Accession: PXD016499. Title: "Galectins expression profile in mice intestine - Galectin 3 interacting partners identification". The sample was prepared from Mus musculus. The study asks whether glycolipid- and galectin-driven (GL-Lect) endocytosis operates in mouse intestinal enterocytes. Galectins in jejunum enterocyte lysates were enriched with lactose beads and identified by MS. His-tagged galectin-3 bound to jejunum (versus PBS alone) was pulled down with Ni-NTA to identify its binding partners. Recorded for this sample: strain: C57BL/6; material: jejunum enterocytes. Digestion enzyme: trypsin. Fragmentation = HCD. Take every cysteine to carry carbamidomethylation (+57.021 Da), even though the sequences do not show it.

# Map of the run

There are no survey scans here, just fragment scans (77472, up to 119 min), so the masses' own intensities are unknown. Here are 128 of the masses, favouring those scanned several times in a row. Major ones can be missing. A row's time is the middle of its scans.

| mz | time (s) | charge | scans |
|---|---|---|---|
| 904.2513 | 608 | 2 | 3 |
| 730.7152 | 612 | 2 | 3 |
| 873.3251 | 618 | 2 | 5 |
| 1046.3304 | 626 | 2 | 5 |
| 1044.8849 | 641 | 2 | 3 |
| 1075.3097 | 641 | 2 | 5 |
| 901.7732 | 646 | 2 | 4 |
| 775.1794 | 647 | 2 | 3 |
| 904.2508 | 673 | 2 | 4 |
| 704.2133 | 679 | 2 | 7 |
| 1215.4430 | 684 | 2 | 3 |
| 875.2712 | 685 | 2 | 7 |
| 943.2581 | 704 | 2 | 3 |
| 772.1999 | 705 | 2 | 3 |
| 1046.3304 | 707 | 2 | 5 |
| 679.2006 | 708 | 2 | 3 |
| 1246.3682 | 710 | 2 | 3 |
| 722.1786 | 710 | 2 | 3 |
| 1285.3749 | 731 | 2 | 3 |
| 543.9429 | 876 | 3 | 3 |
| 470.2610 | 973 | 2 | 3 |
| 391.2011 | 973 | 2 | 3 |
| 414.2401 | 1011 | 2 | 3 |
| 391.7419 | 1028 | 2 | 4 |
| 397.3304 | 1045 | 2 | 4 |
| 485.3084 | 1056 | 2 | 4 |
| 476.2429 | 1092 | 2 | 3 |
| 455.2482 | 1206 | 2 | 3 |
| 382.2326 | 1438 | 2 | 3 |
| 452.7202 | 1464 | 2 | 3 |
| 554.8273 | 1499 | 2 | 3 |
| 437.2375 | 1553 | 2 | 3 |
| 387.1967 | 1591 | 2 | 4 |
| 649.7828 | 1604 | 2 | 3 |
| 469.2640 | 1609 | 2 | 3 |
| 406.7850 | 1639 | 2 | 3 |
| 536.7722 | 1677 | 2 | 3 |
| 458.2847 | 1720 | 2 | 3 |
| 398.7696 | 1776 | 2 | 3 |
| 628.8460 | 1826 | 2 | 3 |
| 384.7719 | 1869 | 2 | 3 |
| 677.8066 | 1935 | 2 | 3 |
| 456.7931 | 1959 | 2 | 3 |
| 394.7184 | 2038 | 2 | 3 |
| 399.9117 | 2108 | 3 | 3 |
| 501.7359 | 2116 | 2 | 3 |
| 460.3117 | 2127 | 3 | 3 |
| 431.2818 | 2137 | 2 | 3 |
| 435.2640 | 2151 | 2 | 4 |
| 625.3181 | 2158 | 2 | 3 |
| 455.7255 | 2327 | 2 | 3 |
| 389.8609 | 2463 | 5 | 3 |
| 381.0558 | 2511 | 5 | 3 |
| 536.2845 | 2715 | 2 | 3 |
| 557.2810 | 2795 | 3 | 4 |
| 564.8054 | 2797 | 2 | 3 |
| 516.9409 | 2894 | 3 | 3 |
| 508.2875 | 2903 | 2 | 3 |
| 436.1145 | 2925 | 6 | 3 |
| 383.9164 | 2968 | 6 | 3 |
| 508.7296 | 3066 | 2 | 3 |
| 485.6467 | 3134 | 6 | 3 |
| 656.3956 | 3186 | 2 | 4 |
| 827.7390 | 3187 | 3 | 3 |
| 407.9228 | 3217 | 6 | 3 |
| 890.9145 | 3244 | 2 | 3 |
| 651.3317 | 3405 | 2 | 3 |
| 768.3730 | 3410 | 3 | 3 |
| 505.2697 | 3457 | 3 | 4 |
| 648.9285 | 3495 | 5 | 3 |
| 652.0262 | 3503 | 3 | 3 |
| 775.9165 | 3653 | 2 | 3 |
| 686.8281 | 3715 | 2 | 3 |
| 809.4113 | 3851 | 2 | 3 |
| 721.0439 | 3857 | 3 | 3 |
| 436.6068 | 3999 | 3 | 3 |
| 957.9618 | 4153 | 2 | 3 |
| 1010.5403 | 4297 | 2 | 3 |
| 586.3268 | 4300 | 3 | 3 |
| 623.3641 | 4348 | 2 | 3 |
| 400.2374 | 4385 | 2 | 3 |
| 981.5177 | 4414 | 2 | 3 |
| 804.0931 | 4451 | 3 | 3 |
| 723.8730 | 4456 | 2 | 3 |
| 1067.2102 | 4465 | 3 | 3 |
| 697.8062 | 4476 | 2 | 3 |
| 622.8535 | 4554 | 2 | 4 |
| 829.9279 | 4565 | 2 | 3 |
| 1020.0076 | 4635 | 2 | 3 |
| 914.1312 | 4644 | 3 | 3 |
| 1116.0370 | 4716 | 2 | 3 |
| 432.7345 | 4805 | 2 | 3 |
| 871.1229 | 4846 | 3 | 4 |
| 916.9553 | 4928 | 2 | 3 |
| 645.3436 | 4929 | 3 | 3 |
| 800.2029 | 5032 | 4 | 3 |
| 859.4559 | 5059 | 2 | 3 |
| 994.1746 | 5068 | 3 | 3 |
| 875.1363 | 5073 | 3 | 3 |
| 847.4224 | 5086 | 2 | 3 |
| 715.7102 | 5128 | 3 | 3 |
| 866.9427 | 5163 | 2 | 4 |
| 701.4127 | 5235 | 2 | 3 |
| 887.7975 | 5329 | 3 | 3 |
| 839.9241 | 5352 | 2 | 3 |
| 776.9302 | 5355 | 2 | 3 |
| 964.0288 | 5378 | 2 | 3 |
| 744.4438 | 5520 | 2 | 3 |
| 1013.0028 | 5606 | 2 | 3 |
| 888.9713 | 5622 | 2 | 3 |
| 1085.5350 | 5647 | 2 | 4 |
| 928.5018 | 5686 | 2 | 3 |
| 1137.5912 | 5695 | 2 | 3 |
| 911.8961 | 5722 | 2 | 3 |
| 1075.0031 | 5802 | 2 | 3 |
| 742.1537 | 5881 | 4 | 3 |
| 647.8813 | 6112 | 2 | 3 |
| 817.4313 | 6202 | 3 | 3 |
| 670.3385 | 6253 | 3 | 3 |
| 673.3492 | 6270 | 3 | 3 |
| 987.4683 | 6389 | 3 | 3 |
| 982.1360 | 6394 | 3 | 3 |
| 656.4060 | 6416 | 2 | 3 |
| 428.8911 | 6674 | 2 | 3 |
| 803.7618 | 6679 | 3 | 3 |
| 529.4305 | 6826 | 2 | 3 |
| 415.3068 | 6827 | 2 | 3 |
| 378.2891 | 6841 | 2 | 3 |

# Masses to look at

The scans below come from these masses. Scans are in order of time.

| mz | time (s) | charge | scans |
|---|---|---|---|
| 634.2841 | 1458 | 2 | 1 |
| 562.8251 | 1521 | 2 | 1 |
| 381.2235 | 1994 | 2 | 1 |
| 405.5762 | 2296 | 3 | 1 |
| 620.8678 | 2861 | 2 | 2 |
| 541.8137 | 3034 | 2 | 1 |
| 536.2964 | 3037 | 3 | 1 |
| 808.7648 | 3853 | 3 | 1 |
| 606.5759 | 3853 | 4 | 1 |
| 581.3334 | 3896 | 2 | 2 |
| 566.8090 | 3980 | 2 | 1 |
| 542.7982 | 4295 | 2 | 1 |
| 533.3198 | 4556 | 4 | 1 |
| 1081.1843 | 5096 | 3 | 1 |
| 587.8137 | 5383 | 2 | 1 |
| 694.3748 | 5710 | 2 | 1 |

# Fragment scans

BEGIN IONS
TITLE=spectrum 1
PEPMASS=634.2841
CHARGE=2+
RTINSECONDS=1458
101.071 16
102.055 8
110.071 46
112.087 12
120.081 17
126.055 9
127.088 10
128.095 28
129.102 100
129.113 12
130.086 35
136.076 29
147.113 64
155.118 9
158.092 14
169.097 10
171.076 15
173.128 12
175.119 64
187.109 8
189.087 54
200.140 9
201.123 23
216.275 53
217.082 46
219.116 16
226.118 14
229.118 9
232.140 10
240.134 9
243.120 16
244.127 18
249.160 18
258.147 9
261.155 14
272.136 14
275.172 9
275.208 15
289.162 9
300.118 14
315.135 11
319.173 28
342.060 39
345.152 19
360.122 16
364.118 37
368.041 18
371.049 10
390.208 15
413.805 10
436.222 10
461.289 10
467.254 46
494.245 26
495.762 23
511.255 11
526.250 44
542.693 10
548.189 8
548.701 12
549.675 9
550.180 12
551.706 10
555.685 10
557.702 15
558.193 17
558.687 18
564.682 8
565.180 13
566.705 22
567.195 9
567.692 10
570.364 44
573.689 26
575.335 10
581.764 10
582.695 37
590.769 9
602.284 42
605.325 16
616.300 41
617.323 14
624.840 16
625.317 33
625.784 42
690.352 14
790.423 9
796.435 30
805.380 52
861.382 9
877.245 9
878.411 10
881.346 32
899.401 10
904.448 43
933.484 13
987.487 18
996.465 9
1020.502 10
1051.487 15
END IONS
Ion assignments: {"147.113": "y1", "275.208": "y2", "461.289": "y3", "575.335": "y4", "690.352": "y5", "805.380": "y6", "904.448": "y7", "1051.487": "y8", "526.250": "y8(2+)", "590.769": "y9(2+)", "217.082": "b2", "364.118": "b3", "129.102": "y1-H2O", "130.086": "y1-NH3", "987.487": "y8-CH4SO", "494.245": "y8-CH4SO(2+)", "581.764": "y9-H2O(2+)", "300.118": "b3-CH4SO", "189.087": "a2", "602.284": "parent-CH4SO(2+)", "102.055": "immonium E"}
Top hit: SEM(ox)VDDNWKK
Confidence: confident

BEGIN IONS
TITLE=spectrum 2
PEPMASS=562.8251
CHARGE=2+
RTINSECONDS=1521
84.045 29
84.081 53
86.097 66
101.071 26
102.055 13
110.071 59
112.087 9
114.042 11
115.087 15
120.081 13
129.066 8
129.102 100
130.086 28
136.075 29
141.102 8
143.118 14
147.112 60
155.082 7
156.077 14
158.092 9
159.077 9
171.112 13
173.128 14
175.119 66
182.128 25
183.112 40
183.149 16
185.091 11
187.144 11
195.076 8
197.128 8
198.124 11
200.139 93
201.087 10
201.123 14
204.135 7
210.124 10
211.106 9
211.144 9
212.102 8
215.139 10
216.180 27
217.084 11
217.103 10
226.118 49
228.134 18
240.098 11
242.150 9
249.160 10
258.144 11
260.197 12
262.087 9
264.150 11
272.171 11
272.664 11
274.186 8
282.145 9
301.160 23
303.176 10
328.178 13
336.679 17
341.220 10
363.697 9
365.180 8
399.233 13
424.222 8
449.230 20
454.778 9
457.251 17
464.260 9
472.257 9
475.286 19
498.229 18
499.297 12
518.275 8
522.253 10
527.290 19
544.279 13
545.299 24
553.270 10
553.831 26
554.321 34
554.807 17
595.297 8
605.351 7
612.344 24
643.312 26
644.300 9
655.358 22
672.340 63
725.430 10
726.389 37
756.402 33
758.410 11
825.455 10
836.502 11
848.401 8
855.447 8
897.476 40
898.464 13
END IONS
Ion assignments: {"147.112": "y1", "260.197": "y2", "475.286": "y4", "612.344": "y5", "725.430": "y6", "228.134": "b2", "129.102": "y1-H2O", "130.086": "y1-NH3", "210.124": "b2-H2O", "211.106": "b2-NH3", "282.145": "b3-NH3", "424.222": "b8-H2O(2+)", "101.071": "a1", "200.139": "a2", "84.045": "immonium Q-NH3", "84.081": "immonium K-NH3", "86.097": "immonium L/I", "110.071": "immonium H"}
Top hit: QVATLHSQLK
Confidence: confident

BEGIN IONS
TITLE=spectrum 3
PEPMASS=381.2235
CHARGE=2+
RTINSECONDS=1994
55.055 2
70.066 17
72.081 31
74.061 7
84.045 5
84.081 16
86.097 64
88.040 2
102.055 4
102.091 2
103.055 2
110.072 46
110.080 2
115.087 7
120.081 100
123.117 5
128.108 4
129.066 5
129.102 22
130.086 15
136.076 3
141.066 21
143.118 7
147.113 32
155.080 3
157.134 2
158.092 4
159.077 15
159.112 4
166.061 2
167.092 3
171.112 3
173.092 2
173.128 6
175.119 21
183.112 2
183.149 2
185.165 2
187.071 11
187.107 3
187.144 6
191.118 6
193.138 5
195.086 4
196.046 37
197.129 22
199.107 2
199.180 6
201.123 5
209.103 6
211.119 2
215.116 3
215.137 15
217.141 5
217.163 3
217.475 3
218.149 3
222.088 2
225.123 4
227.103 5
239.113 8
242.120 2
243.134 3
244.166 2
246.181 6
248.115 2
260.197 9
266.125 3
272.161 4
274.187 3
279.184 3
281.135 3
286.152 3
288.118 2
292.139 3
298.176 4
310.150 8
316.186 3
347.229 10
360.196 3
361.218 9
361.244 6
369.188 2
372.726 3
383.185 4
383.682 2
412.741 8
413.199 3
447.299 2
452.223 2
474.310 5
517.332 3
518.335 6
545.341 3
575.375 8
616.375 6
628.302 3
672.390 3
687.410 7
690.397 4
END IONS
Ion assignments: {"147.113": "y1", "260.197": "y2", "361.244": "y3", "575.375": "y5", "690.397": "y6", "187.071": "b2", "288.118": "b3", "129.102": "y1-H2O", "130.086": "y1-NH3", "279.184": "y5-H2O(2+)", "672.390": "y6-H2O", "159.077": "a2", "298.176": "TLT-H2O internal", "316.186": "TLT internal", "74.061": "immonium T", "84.081": "immonium K-NH3", "86.097": "immonium L/I", "88.040": "immonium D"}
Top hit: ADTLTLK
Confidence: fairly confident
Further peaks fit a co-eluting peptide: FATHAAALSVR (3+, m/z 381.88): y1 175.119, y2 274.187, y3 361.218, y5 545.341, y6 616.375, y7 687.410

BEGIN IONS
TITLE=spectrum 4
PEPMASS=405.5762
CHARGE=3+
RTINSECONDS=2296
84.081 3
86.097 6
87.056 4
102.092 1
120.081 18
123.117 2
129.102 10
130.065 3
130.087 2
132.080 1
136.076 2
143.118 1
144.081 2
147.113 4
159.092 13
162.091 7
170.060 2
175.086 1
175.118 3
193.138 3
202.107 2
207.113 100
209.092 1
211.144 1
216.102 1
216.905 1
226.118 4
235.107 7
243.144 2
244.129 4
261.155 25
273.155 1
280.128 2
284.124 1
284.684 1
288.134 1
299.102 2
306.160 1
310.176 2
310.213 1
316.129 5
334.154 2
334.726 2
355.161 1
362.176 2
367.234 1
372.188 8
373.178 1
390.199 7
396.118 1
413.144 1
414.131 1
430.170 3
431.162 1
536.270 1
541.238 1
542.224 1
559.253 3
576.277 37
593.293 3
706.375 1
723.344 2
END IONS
Ion assignments: {"147.113": "y1", "310.176": "y2", "536.270": "y4", "593.293": "y5", "706.375": "y6", "129.102": "y1-H2O", "130.087": "y1-NH3", "84.081": "immonium K-NH3", "86.097": "immonium L/I", "136.076": "immonium Y"}
Top hit: AKPLVLGPEYK
Confidence: confident

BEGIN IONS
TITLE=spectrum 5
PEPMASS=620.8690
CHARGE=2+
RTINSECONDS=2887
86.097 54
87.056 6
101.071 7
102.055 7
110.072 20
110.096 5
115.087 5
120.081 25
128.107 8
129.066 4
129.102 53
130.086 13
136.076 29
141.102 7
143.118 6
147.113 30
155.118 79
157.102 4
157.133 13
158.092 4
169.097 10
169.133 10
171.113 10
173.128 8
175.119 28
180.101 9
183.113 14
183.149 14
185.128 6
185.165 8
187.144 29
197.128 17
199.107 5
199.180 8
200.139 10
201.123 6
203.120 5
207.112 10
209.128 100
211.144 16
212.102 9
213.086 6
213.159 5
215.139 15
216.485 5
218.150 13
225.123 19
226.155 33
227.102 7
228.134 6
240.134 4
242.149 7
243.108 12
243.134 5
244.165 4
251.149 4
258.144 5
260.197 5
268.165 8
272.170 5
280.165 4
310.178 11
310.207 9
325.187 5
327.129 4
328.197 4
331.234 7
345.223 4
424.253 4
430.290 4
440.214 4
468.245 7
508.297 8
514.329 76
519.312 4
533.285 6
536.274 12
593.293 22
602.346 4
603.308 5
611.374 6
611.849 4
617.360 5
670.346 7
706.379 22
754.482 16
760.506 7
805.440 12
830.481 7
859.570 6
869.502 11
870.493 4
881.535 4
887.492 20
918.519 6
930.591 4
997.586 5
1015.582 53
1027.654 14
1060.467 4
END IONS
Compared with scan 4, the neutral mass is about 26.02 Da heavier. Recurring here: scan 4's y1, y2, y4, y5 and y6.
Ion assignments: {"147.113": "y1", "310.178": "y2", "536.274": "y4", "593.293": "y5", "706.379": "y6", "805.440": "y7", "918.519": "y8", "1015.582": "y9", "508.297": "y9(2+)", "226.155": "b2", "129.102": "y1-H2O", "130.086": "y1-NH3", "997.586": "y9-H2O", "209.128": "b2-NH3", "268.165": "LGP internal", "86.097": "immonium L/I", "102.055": "immonium E", "136.076": "immonium Y"}
Top hit: (+26)-AKPLVLGPEYK
Confidence: leaning

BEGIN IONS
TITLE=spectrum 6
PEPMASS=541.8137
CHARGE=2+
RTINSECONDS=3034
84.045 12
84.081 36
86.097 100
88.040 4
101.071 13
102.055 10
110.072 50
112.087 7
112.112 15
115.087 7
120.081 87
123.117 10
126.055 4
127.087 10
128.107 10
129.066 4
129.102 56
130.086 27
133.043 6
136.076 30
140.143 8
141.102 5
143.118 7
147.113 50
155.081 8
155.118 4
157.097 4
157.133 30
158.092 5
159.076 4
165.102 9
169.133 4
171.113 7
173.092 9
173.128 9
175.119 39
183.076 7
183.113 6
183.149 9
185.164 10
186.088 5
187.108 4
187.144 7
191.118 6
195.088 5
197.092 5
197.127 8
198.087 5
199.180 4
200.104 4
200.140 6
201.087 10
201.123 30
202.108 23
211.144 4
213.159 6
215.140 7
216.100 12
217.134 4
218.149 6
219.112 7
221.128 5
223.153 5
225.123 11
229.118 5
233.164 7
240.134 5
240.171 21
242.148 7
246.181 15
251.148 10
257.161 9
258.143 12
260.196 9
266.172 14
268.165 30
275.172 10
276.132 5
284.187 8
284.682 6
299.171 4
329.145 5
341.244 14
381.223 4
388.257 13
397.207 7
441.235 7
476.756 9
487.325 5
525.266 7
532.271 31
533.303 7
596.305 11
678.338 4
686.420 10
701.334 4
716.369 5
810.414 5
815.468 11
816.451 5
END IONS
Ion assignments: {"147.113": "y1", "275.172": "y2", "388.257": "y3", "487.325": "y4", "686.420": "y7", "815.468": "y8", "268.165": "b2", "397.207": "b3", "525.266": "b5", "596.305": "b6", "129.102": "y1-H2O", "130.086": "y1-NH3", "257.161": "y2-H2O", "258.143": "y2-NH3", "678.338": "b7-NH3", "112.112": "a1", "240.171": "a2", "533.303": "parent-NH3(2+)", "200.104": "GAA internal", "242.148": "AAV internal", "299.171": "GAAV internal", "329.145": "EGAA internal", "84.045": "immonium E-H2O", "84.081": "immonium K-NH3", "86.097": "immonium L/I", "101.071": "immonium Q", "102.055": "immonium E"}
Top hit: (+26)-IQEGAAVLQK
Confidence: fairly confident

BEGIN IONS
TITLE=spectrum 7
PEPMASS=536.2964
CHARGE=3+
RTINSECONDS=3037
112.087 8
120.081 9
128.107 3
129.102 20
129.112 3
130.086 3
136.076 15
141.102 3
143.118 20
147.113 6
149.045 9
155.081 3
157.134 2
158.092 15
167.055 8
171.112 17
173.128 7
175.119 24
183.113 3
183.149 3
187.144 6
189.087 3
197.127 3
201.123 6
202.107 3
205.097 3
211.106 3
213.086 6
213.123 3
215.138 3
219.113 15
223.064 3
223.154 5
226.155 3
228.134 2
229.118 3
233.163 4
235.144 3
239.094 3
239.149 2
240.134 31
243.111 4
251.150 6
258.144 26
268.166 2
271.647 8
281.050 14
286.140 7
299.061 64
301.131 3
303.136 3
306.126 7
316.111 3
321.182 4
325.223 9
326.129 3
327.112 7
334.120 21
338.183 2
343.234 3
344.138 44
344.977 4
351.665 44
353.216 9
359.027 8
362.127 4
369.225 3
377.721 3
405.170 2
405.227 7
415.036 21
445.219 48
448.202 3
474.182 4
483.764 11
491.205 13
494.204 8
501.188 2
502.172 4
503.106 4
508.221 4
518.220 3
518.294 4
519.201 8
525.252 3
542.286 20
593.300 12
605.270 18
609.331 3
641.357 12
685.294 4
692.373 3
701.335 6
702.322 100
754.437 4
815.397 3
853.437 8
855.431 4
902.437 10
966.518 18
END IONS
Ion assignments: {"175.119": "y1", "405.227": "y3", "754.437": "y6", "377.721": "y6(2+)", "542.286": "b5", "271.647": "b5(2+)", "641.357": "b6", "321.182": "b6(2+)", "853.437": "b8", "966.518": "b9", "483.764": "b9(2+)", "158.092": "y1-NH3", "525.252": "y4-NH3", "239.149": "b2-H2O", "240.134": "b2-NH3", "120.081": "b2-H2O(2+)", "112.087": "immonium R-NH3", "129.112": "immonium R"}
Top hit: KQVEGVPDLVHVMR
Confidence: fairly confident

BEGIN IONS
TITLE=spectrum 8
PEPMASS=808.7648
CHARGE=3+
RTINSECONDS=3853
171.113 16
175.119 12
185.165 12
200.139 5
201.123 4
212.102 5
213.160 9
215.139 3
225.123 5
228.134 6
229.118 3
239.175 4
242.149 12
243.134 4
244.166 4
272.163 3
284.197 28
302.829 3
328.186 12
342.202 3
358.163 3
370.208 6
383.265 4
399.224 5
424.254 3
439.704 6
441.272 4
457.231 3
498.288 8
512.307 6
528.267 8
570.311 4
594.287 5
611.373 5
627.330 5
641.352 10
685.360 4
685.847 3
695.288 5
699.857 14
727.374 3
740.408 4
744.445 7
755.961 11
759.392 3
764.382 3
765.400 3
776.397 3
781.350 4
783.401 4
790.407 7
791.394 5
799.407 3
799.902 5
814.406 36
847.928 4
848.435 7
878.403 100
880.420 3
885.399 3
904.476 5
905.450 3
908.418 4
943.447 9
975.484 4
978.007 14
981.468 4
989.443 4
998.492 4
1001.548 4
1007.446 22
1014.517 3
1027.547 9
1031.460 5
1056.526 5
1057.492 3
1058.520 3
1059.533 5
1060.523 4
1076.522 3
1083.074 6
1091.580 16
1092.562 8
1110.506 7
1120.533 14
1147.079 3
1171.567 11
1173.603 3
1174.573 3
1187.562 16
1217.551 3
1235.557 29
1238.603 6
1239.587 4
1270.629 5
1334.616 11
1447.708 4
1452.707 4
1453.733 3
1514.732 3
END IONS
Ion assignments: {"175.119": "y1", "981.468": "y7", "1110.506": "y8", "1238.603": "y9", "783.401": "y12(2+)", "847.928": "y13(2+)", "904.476": "y14(2+)", "978.007": "y15(2+)", "1027.547": "y16(2+)", "1091.580": "y17(2+)", "242.149": "b2", "370.208": "b3", "1083.074": "y17-NH3(2+)", "1147.079": "y18-NH3(2+)", "225.123": "b2-NH3", "848.435": "y13(2+) isotope"}
Top hit: LQQVFIELTLKEEQEEYKR picked at isotope +1
Confidence: confident

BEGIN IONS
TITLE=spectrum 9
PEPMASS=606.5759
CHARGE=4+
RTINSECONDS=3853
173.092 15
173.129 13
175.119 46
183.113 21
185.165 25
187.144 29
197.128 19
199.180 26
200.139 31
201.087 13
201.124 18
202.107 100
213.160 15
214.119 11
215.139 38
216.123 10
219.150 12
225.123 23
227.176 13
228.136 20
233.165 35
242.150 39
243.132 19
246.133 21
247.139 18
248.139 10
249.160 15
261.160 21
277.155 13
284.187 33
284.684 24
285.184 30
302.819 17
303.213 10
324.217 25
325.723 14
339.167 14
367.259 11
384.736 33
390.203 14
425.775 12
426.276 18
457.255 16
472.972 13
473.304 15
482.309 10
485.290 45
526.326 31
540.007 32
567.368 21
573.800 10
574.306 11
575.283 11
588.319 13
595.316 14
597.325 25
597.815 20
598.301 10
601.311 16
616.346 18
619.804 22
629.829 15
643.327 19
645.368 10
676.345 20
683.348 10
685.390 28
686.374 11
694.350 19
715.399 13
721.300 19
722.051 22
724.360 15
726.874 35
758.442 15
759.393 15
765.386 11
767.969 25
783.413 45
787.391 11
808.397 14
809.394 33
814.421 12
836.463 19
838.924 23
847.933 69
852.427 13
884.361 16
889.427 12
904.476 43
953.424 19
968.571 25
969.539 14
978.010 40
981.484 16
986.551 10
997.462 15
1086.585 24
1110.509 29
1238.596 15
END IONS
Ion assignments: {"175.119": "y1", "303.213": "y2", "595.316": "y4", "724.360": "y5", "852.427": "y6", "1110.509": "y8", "1238.596": "y9", "619.804": "y9(2+)", "676.345": "y10(2+)", "726.874": "y11(2+)", "783.413": "y12(2+)", "847.933": "y13(2+)", "904.476": "y14(2+)", "978.010": "y15(2+)", "242.150": "b2", "616.346": "b5", "838.924": "y13-H2O(2+)", "225.123": "b2-NH3", "390.203": "FIE internal"}
Top hit: LQQVFIELTLKEEQEEYKR
Confidence: confident

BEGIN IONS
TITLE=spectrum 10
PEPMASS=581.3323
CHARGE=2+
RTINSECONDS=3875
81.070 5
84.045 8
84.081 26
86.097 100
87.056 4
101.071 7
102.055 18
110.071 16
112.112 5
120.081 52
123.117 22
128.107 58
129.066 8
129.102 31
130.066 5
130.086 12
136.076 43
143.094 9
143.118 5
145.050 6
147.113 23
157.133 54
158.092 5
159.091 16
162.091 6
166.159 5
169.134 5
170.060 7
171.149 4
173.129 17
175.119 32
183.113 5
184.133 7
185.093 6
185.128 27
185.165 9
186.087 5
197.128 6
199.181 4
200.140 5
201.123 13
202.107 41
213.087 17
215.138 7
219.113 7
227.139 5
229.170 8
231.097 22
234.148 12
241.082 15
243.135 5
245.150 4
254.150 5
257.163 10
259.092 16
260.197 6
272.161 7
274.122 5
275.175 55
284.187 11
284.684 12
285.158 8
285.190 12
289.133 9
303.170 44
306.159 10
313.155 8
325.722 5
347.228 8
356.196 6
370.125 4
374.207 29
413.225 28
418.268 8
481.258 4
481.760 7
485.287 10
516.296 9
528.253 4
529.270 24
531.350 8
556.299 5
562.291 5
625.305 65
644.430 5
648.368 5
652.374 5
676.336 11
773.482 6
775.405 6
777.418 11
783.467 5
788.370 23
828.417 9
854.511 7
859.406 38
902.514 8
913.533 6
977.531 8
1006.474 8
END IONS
Ion assignments: {"147.113": "y1", "260.197": "y2", "648.368": "y5", "777.418": "y6", "977.531": "y8", "185.128": "b2", "272.161": "b3", "129.102": "y1-H2O", "130.086": "y1-NH3", "913.533": "y8-CH4SO", "254.150": "b3-H2O", "157.133": "a2", "84.045": "immonium E-H2O", "84.081": "immonium K-NH3", "86.097": "immonium L/I", "101.071": "immonium Q", "102.055": "immonium E"}
Top hit: ALSLEM(ox)IQLK
Confidence: confident

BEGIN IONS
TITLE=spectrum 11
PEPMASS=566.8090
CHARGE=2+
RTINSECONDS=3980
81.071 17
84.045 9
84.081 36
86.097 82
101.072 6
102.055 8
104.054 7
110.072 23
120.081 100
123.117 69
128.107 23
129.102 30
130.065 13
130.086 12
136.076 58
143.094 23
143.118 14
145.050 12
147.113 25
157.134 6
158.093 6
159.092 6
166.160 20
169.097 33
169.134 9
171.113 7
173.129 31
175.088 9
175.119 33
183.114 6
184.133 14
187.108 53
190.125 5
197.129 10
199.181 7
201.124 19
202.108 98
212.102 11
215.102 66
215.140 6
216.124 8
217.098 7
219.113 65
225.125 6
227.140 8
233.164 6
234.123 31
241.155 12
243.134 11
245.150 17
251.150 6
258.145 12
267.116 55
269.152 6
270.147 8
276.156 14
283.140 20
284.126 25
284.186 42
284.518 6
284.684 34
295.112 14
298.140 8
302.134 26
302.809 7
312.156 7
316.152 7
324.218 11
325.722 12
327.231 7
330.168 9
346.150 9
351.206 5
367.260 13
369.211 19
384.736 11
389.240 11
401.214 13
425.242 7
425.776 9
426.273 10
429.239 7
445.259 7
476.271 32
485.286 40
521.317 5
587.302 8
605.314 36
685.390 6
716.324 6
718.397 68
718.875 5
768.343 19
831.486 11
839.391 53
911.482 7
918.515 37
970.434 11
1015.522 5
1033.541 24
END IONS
Ion assignments: {"147.113": "y1", "276.156": "y2", "389.240": "y3", "476.271": "y4", "605.314": "y5", "718.397": "y6", "831.486": "y7", "918.515": "y8", "1033.541": "y9", "215.102": "b2", "302.134": "b3", "129.102": "y1-H2O", "130.086": "y1-NH3", "258.145": "y2-H2O", "587.302": "y5-H2O", "1015.522": "y9-H2O", "284.126": "b3-H2O", "187.108": "a2", "298.140": "DSL-H2O internal", "312.156": "LES-H2O internal", "316.152": "DSL internal", "330.168": "LES internal", "84.045": "immonium E-H2O", "84.081": "immonium K-NH3", "86.097": "immonium L/I", "102.055": "immonium E"}
Top hit: VDSLLESLEK
Confidence: confident

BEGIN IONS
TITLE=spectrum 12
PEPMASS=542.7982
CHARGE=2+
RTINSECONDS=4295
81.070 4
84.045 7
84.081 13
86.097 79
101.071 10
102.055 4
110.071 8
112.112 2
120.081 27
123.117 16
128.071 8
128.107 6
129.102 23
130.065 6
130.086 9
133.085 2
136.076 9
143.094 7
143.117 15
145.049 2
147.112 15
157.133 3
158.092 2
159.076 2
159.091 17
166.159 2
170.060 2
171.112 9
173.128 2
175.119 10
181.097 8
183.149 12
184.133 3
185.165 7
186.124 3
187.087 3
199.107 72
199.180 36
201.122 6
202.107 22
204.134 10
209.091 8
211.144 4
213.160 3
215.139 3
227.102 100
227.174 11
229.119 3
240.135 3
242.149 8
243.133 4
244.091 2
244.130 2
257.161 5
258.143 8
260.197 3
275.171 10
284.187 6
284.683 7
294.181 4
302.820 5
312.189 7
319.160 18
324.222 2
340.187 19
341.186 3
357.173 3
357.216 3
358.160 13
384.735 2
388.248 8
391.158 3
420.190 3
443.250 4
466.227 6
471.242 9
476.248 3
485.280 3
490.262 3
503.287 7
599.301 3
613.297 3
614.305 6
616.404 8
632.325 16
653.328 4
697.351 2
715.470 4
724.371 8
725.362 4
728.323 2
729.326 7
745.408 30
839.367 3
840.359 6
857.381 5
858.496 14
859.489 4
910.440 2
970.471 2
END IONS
Ion assignments: {"147.112": "y1", "275.171": "y2", "388.248": "y3", "503.287": "y4", "632.325": "y5", "745.408": "y6", "858.496": "y7", "227.102": "b2", "340.187": "b3", "697.351": "b6", "129.102": "y1-H2O", "130.086": "y1-NH3", "257.161": "y2-H2O", "258.143": "y2-NH3", "485.280": "y4-H2O", "614.305": "y5-H2O", "209.091": "b2-H2O", "128.071": "a1", "199.107": "a2", "312.189": "a3", "199.180": "IL-CO internal", "201.122": "DL-CO internal", "215.139": "LE-CO internal", "227.174": "IL internal", "229.119": "DL internal", "242.149": "LQ internal", "243.133": "LE internal", "358.160": "LED internal", "471.242": "ILED internal", "84.045": "immonium E-H2O", "84.081": "immonium K-NH3", "86.097": "immonium L/I", "101.071": "immonium Q", "102.055": "immonium E"}
Top hit: (+26)-EAILEDLQK
Confidence: fairly confident

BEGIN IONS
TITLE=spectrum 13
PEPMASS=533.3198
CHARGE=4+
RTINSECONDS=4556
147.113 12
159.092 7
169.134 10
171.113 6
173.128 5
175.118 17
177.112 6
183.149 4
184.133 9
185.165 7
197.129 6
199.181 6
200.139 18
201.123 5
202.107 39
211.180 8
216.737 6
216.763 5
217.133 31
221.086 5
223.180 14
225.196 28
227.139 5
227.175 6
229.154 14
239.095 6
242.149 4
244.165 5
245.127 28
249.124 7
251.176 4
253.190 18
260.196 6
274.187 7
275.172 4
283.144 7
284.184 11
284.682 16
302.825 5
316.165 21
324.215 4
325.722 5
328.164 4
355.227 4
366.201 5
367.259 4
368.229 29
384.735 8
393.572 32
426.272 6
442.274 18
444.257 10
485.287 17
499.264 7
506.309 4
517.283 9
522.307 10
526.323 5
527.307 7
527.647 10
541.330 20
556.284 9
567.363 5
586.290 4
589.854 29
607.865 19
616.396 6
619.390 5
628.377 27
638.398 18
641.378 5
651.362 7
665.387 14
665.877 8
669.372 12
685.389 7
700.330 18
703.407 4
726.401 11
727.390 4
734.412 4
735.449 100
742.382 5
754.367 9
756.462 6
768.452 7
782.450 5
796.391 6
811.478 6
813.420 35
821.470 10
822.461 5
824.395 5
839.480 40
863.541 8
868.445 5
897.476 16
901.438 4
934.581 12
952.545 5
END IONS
Ion assignments: {"175.118": "y1", "442.274": "y4", "638.398": "y6", "735.449": "y7", "368.229": "y7(2+)", "863.541": "y8", "934.581": "y9", "541.330": "y10(2+)", "589.854": "y11(2+)", "393.572": "y11(3+)", "522.307": "b5", "669.372": "b6", "782.450": "b7", "839.480": "b8", "952.545": "b9", "651.362": "b6-H2O", "821.470": "b8-H2O", "641.378": "a6", "811.478": "a8", "316.165": "PFA internal", "444.257": "PFAK internal", "499.264": "HTFL internal"}
Top hit: IAVHTFLGIPFAKPPVGPLR
Confidence: confident

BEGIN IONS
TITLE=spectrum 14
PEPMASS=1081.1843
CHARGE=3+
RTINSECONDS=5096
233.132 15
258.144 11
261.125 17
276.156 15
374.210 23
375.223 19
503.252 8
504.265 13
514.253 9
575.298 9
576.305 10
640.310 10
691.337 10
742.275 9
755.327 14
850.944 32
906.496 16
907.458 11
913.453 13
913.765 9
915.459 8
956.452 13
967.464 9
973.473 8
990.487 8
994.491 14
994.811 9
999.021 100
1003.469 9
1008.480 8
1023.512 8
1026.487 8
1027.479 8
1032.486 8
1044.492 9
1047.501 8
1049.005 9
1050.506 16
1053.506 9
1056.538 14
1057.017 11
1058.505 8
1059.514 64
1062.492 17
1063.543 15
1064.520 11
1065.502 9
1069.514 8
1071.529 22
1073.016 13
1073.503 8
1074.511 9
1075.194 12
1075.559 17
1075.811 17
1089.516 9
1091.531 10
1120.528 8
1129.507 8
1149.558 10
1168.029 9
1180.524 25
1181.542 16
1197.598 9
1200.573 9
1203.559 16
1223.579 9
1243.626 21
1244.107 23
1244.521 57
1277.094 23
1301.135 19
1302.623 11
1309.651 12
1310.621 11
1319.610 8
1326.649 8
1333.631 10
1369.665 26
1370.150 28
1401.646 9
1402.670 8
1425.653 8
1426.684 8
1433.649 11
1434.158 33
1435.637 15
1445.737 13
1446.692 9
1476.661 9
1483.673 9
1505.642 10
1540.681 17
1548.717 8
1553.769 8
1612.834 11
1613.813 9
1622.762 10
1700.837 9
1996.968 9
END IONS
Ion assignments: {"276.156": "y2", "375.223": "y3", "504.265": "y4", "575.298": "y5", "906.496": "y8", "850.944": "y15(2+)", "999.021": "y18(2+)", "1056.538": "y19(2+)", "1149.558": "y20(2+)", "1243.626": "y22(2+)", "1301.135": "y23(2+)", "1369.665": "y24(2+)", "1434.158": "y25(2+)", "956.452": "y25(3+)", "261.125": "b2", "374.210": "b3", "503.252": "b4", "640.310": "b5", "755.327": "b6", "1129.507": "b9", "1244.521": "b10", "1540.681": "b13", "1003.469": "b17(2+)", "1168.029": "b20(2+)", "1203.559": "b21(2+)", "1277.094": "b22(2+)", "1333.631": "b23(2+)", "1433.649": "b25(2+)", "258.144": "y2-H2O", "1425.653": "y25-NH3(2+)", "691.337": "b6-CH4SO", "1065.502": "b9-CH4SO", "1180.524": "b10-CH4SO", "233.132": "a2", "1059.514": "parent-CH4SO(3+)", "1075.194": "parent-NH3(3+)", "576.305": "y5 isotope"}
Top hit: M(ox)LIEHDSTWDPAQPPRDLTDAFLAEVEK picked at isotope +1
Confidence: fairly confident

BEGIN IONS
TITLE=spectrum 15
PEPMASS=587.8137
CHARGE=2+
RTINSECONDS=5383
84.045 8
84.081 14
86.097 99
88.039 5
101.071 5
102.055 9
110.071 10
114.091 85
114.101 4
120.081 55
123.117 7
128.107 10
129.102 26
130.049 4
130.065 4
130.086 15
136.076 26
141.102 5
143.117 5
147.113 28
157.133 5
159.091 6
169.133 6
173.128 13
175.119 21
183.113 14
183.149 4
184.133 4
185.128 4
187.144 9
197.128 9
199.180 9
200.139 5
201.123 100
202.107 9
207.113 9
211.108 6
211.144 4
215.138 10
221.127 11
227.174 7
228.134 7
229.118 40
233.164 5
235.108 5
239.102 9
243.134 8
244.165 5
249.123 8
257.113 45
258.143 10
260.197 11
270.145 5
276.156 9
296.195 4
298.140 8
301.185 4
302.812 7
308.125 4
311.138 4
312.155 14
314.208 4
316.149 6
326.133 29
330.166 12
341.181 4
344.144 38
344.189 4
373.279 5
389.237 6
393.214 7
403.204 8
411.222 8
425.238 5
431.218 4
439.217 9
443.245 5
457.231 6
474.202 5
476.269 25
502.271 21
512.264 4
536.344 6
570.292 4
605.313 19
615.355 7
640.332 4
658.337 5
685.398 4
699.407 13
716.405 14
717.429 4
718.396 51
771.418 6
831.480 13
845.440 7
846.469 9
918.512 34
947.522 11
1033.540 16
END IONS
Relative to scan 11, the neutral mass is about 42.01 Da heavier. Recurring here: scan 11's y2, y3, y4, y5, y6, y7, y8 and y9. Moved by the same mass: that scan's b2 to 257.113, b3 to 344.144.
Ion assignments: {"147.113": "y1", "276.156": "y2", "389.237": "y3", "476.269": "y4", "605.313": "y5", "718.396": "y6", "831.480": "y7", "918.512": "y8", "1033.540": "y9", "257.113": "b2", "344.144": "b3", "457.231": "b4", "129.102": "y1-H2O", "130.086": "y1-NH3", "258.143": "y2-H2O", "239.102": "b2-H2O", "326.133": "b3-H2O", "439.217": "b4-H2O", "114.091": "a1", "229.118": "a2", "316.149": "a3", "173.128": "SL-CO internal", "183.113": "SL-H2O internal", "199.180": "LL-CO internal", "201.123": "SL internal", "215.138": "LE-CO internal", "227.174": "LL internal", "243.134": "LE internal", "296.195": "SLL-H2O internal", "312.155": "LES-H2O internal", "314.208": "SLL internal", "330.166": "LES internal", "443.245": "SLLE internal", "84.045": "immonium E-H2O", "84.081": "immonium K-NH3", "86.097": "immonium L/I", "88.039": "immonium D", "102.055": "immonium E"}
Top hit: (ac)-VDSLLESLEK
Confidence: fairly confident

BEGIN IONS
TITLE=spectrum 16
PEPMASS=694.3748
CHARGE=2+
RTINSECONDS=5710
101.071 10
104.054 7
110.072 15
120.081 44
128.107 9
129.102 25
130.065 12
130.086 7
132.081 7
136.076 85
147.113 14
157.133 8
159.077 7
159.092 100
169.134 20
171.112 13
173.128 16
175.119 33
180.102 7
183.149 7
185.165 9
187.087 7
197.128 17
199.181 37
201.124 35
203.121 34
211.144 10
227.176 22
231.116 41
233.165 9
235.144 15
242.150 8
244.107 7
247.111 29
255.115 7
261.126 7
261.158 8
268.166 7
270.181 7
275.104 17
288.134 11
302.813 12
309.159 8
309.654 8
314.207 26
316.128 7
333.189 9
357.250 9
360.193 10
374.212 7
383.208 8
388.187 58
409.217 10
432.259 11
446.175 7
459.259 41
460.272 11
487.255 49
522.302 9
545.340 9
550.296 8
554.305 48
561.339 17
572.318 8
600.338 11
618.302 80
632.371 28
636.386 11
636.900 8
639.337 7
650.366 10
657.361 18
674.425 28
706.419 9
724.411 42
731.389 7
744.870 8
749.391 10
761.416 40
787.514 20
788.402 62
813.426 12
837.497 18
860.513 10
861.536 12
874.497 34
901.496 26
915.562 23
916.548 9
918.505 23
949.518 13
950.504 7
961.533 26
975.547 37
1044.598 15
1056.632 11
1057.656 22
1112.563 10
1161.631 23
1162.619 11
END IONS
Ion assignments: {"175.119": "y1", "618.302": "y5", "731.389": "y6", "788.402": "y7", "901.496": "y8", "388.187": "b3", "487.255": "b4", "600.338": "b5", "657.361": "b6", "554.305": "y5-CH4SO", "724.411": "y7-CH4SO", "837.497": "y8-CH4SO", "197.128": "a2", "360.193": "a3", "459.259": "a4", "268.166": "GLP internal", "270.181": "VLG internal", "101.071": "immonium Q", "104.054": "immonium M", "136.076": "immonium Y"}
Top hit: (pyro)-QLYVLGLPAM(ox)QR
Confidence: confident
Further peaks fit a co-eluting peptide: LLWTLESLVTGR (2+, m/z 694.40): b2 227.176, y3 333.189, y4 432.259, y5 545.340, y6 632.371, y7 761.416, y8 874.497, y9 975.547, y10 1161.631

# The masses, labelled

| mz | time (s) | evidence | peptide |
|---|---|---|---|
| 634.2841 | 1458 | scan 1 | SEM(ox)VDDNWKK |
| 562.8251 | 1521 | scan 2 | QVATLHSQLK |
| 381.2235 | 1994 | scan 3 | ADTLTLK |
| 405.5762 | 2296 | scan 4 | AKPLVLGPEYK |
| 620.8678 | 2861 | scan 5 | (+26)-AKPLVLGPEYK (uncertain) |
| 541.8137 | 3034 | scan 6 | (+26)-IQEGAAVLQK |
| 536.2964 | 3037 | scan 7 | KQVEGVPDLVHVMR |
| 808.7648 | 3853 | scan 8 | LQQVFIELTLKEEQEEYKR picked at isotope +1 |
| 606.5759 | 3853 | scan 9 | LQQVFIELTLKEEQEEYKR |
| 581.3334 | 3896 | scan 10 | ALSLEM(ox)IQLK |
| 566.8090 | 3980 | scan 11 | VDSLLESLEK |
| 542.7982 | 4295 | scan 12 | (+26)-EAILEDLQK |
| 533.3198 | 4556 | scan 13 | IAVHTFLGIPFAKPPVGPLR |
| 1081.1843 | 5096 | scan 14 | M(ox)LIEHDSTWDPAQPPRDLTDAFLAEVEK picked at isotope +1 |
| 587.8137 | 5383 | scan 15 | (ac)-VDSLLESLEK |
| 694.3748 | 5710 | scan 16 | (pyro)-QLYVLGLPAM(ox)QR |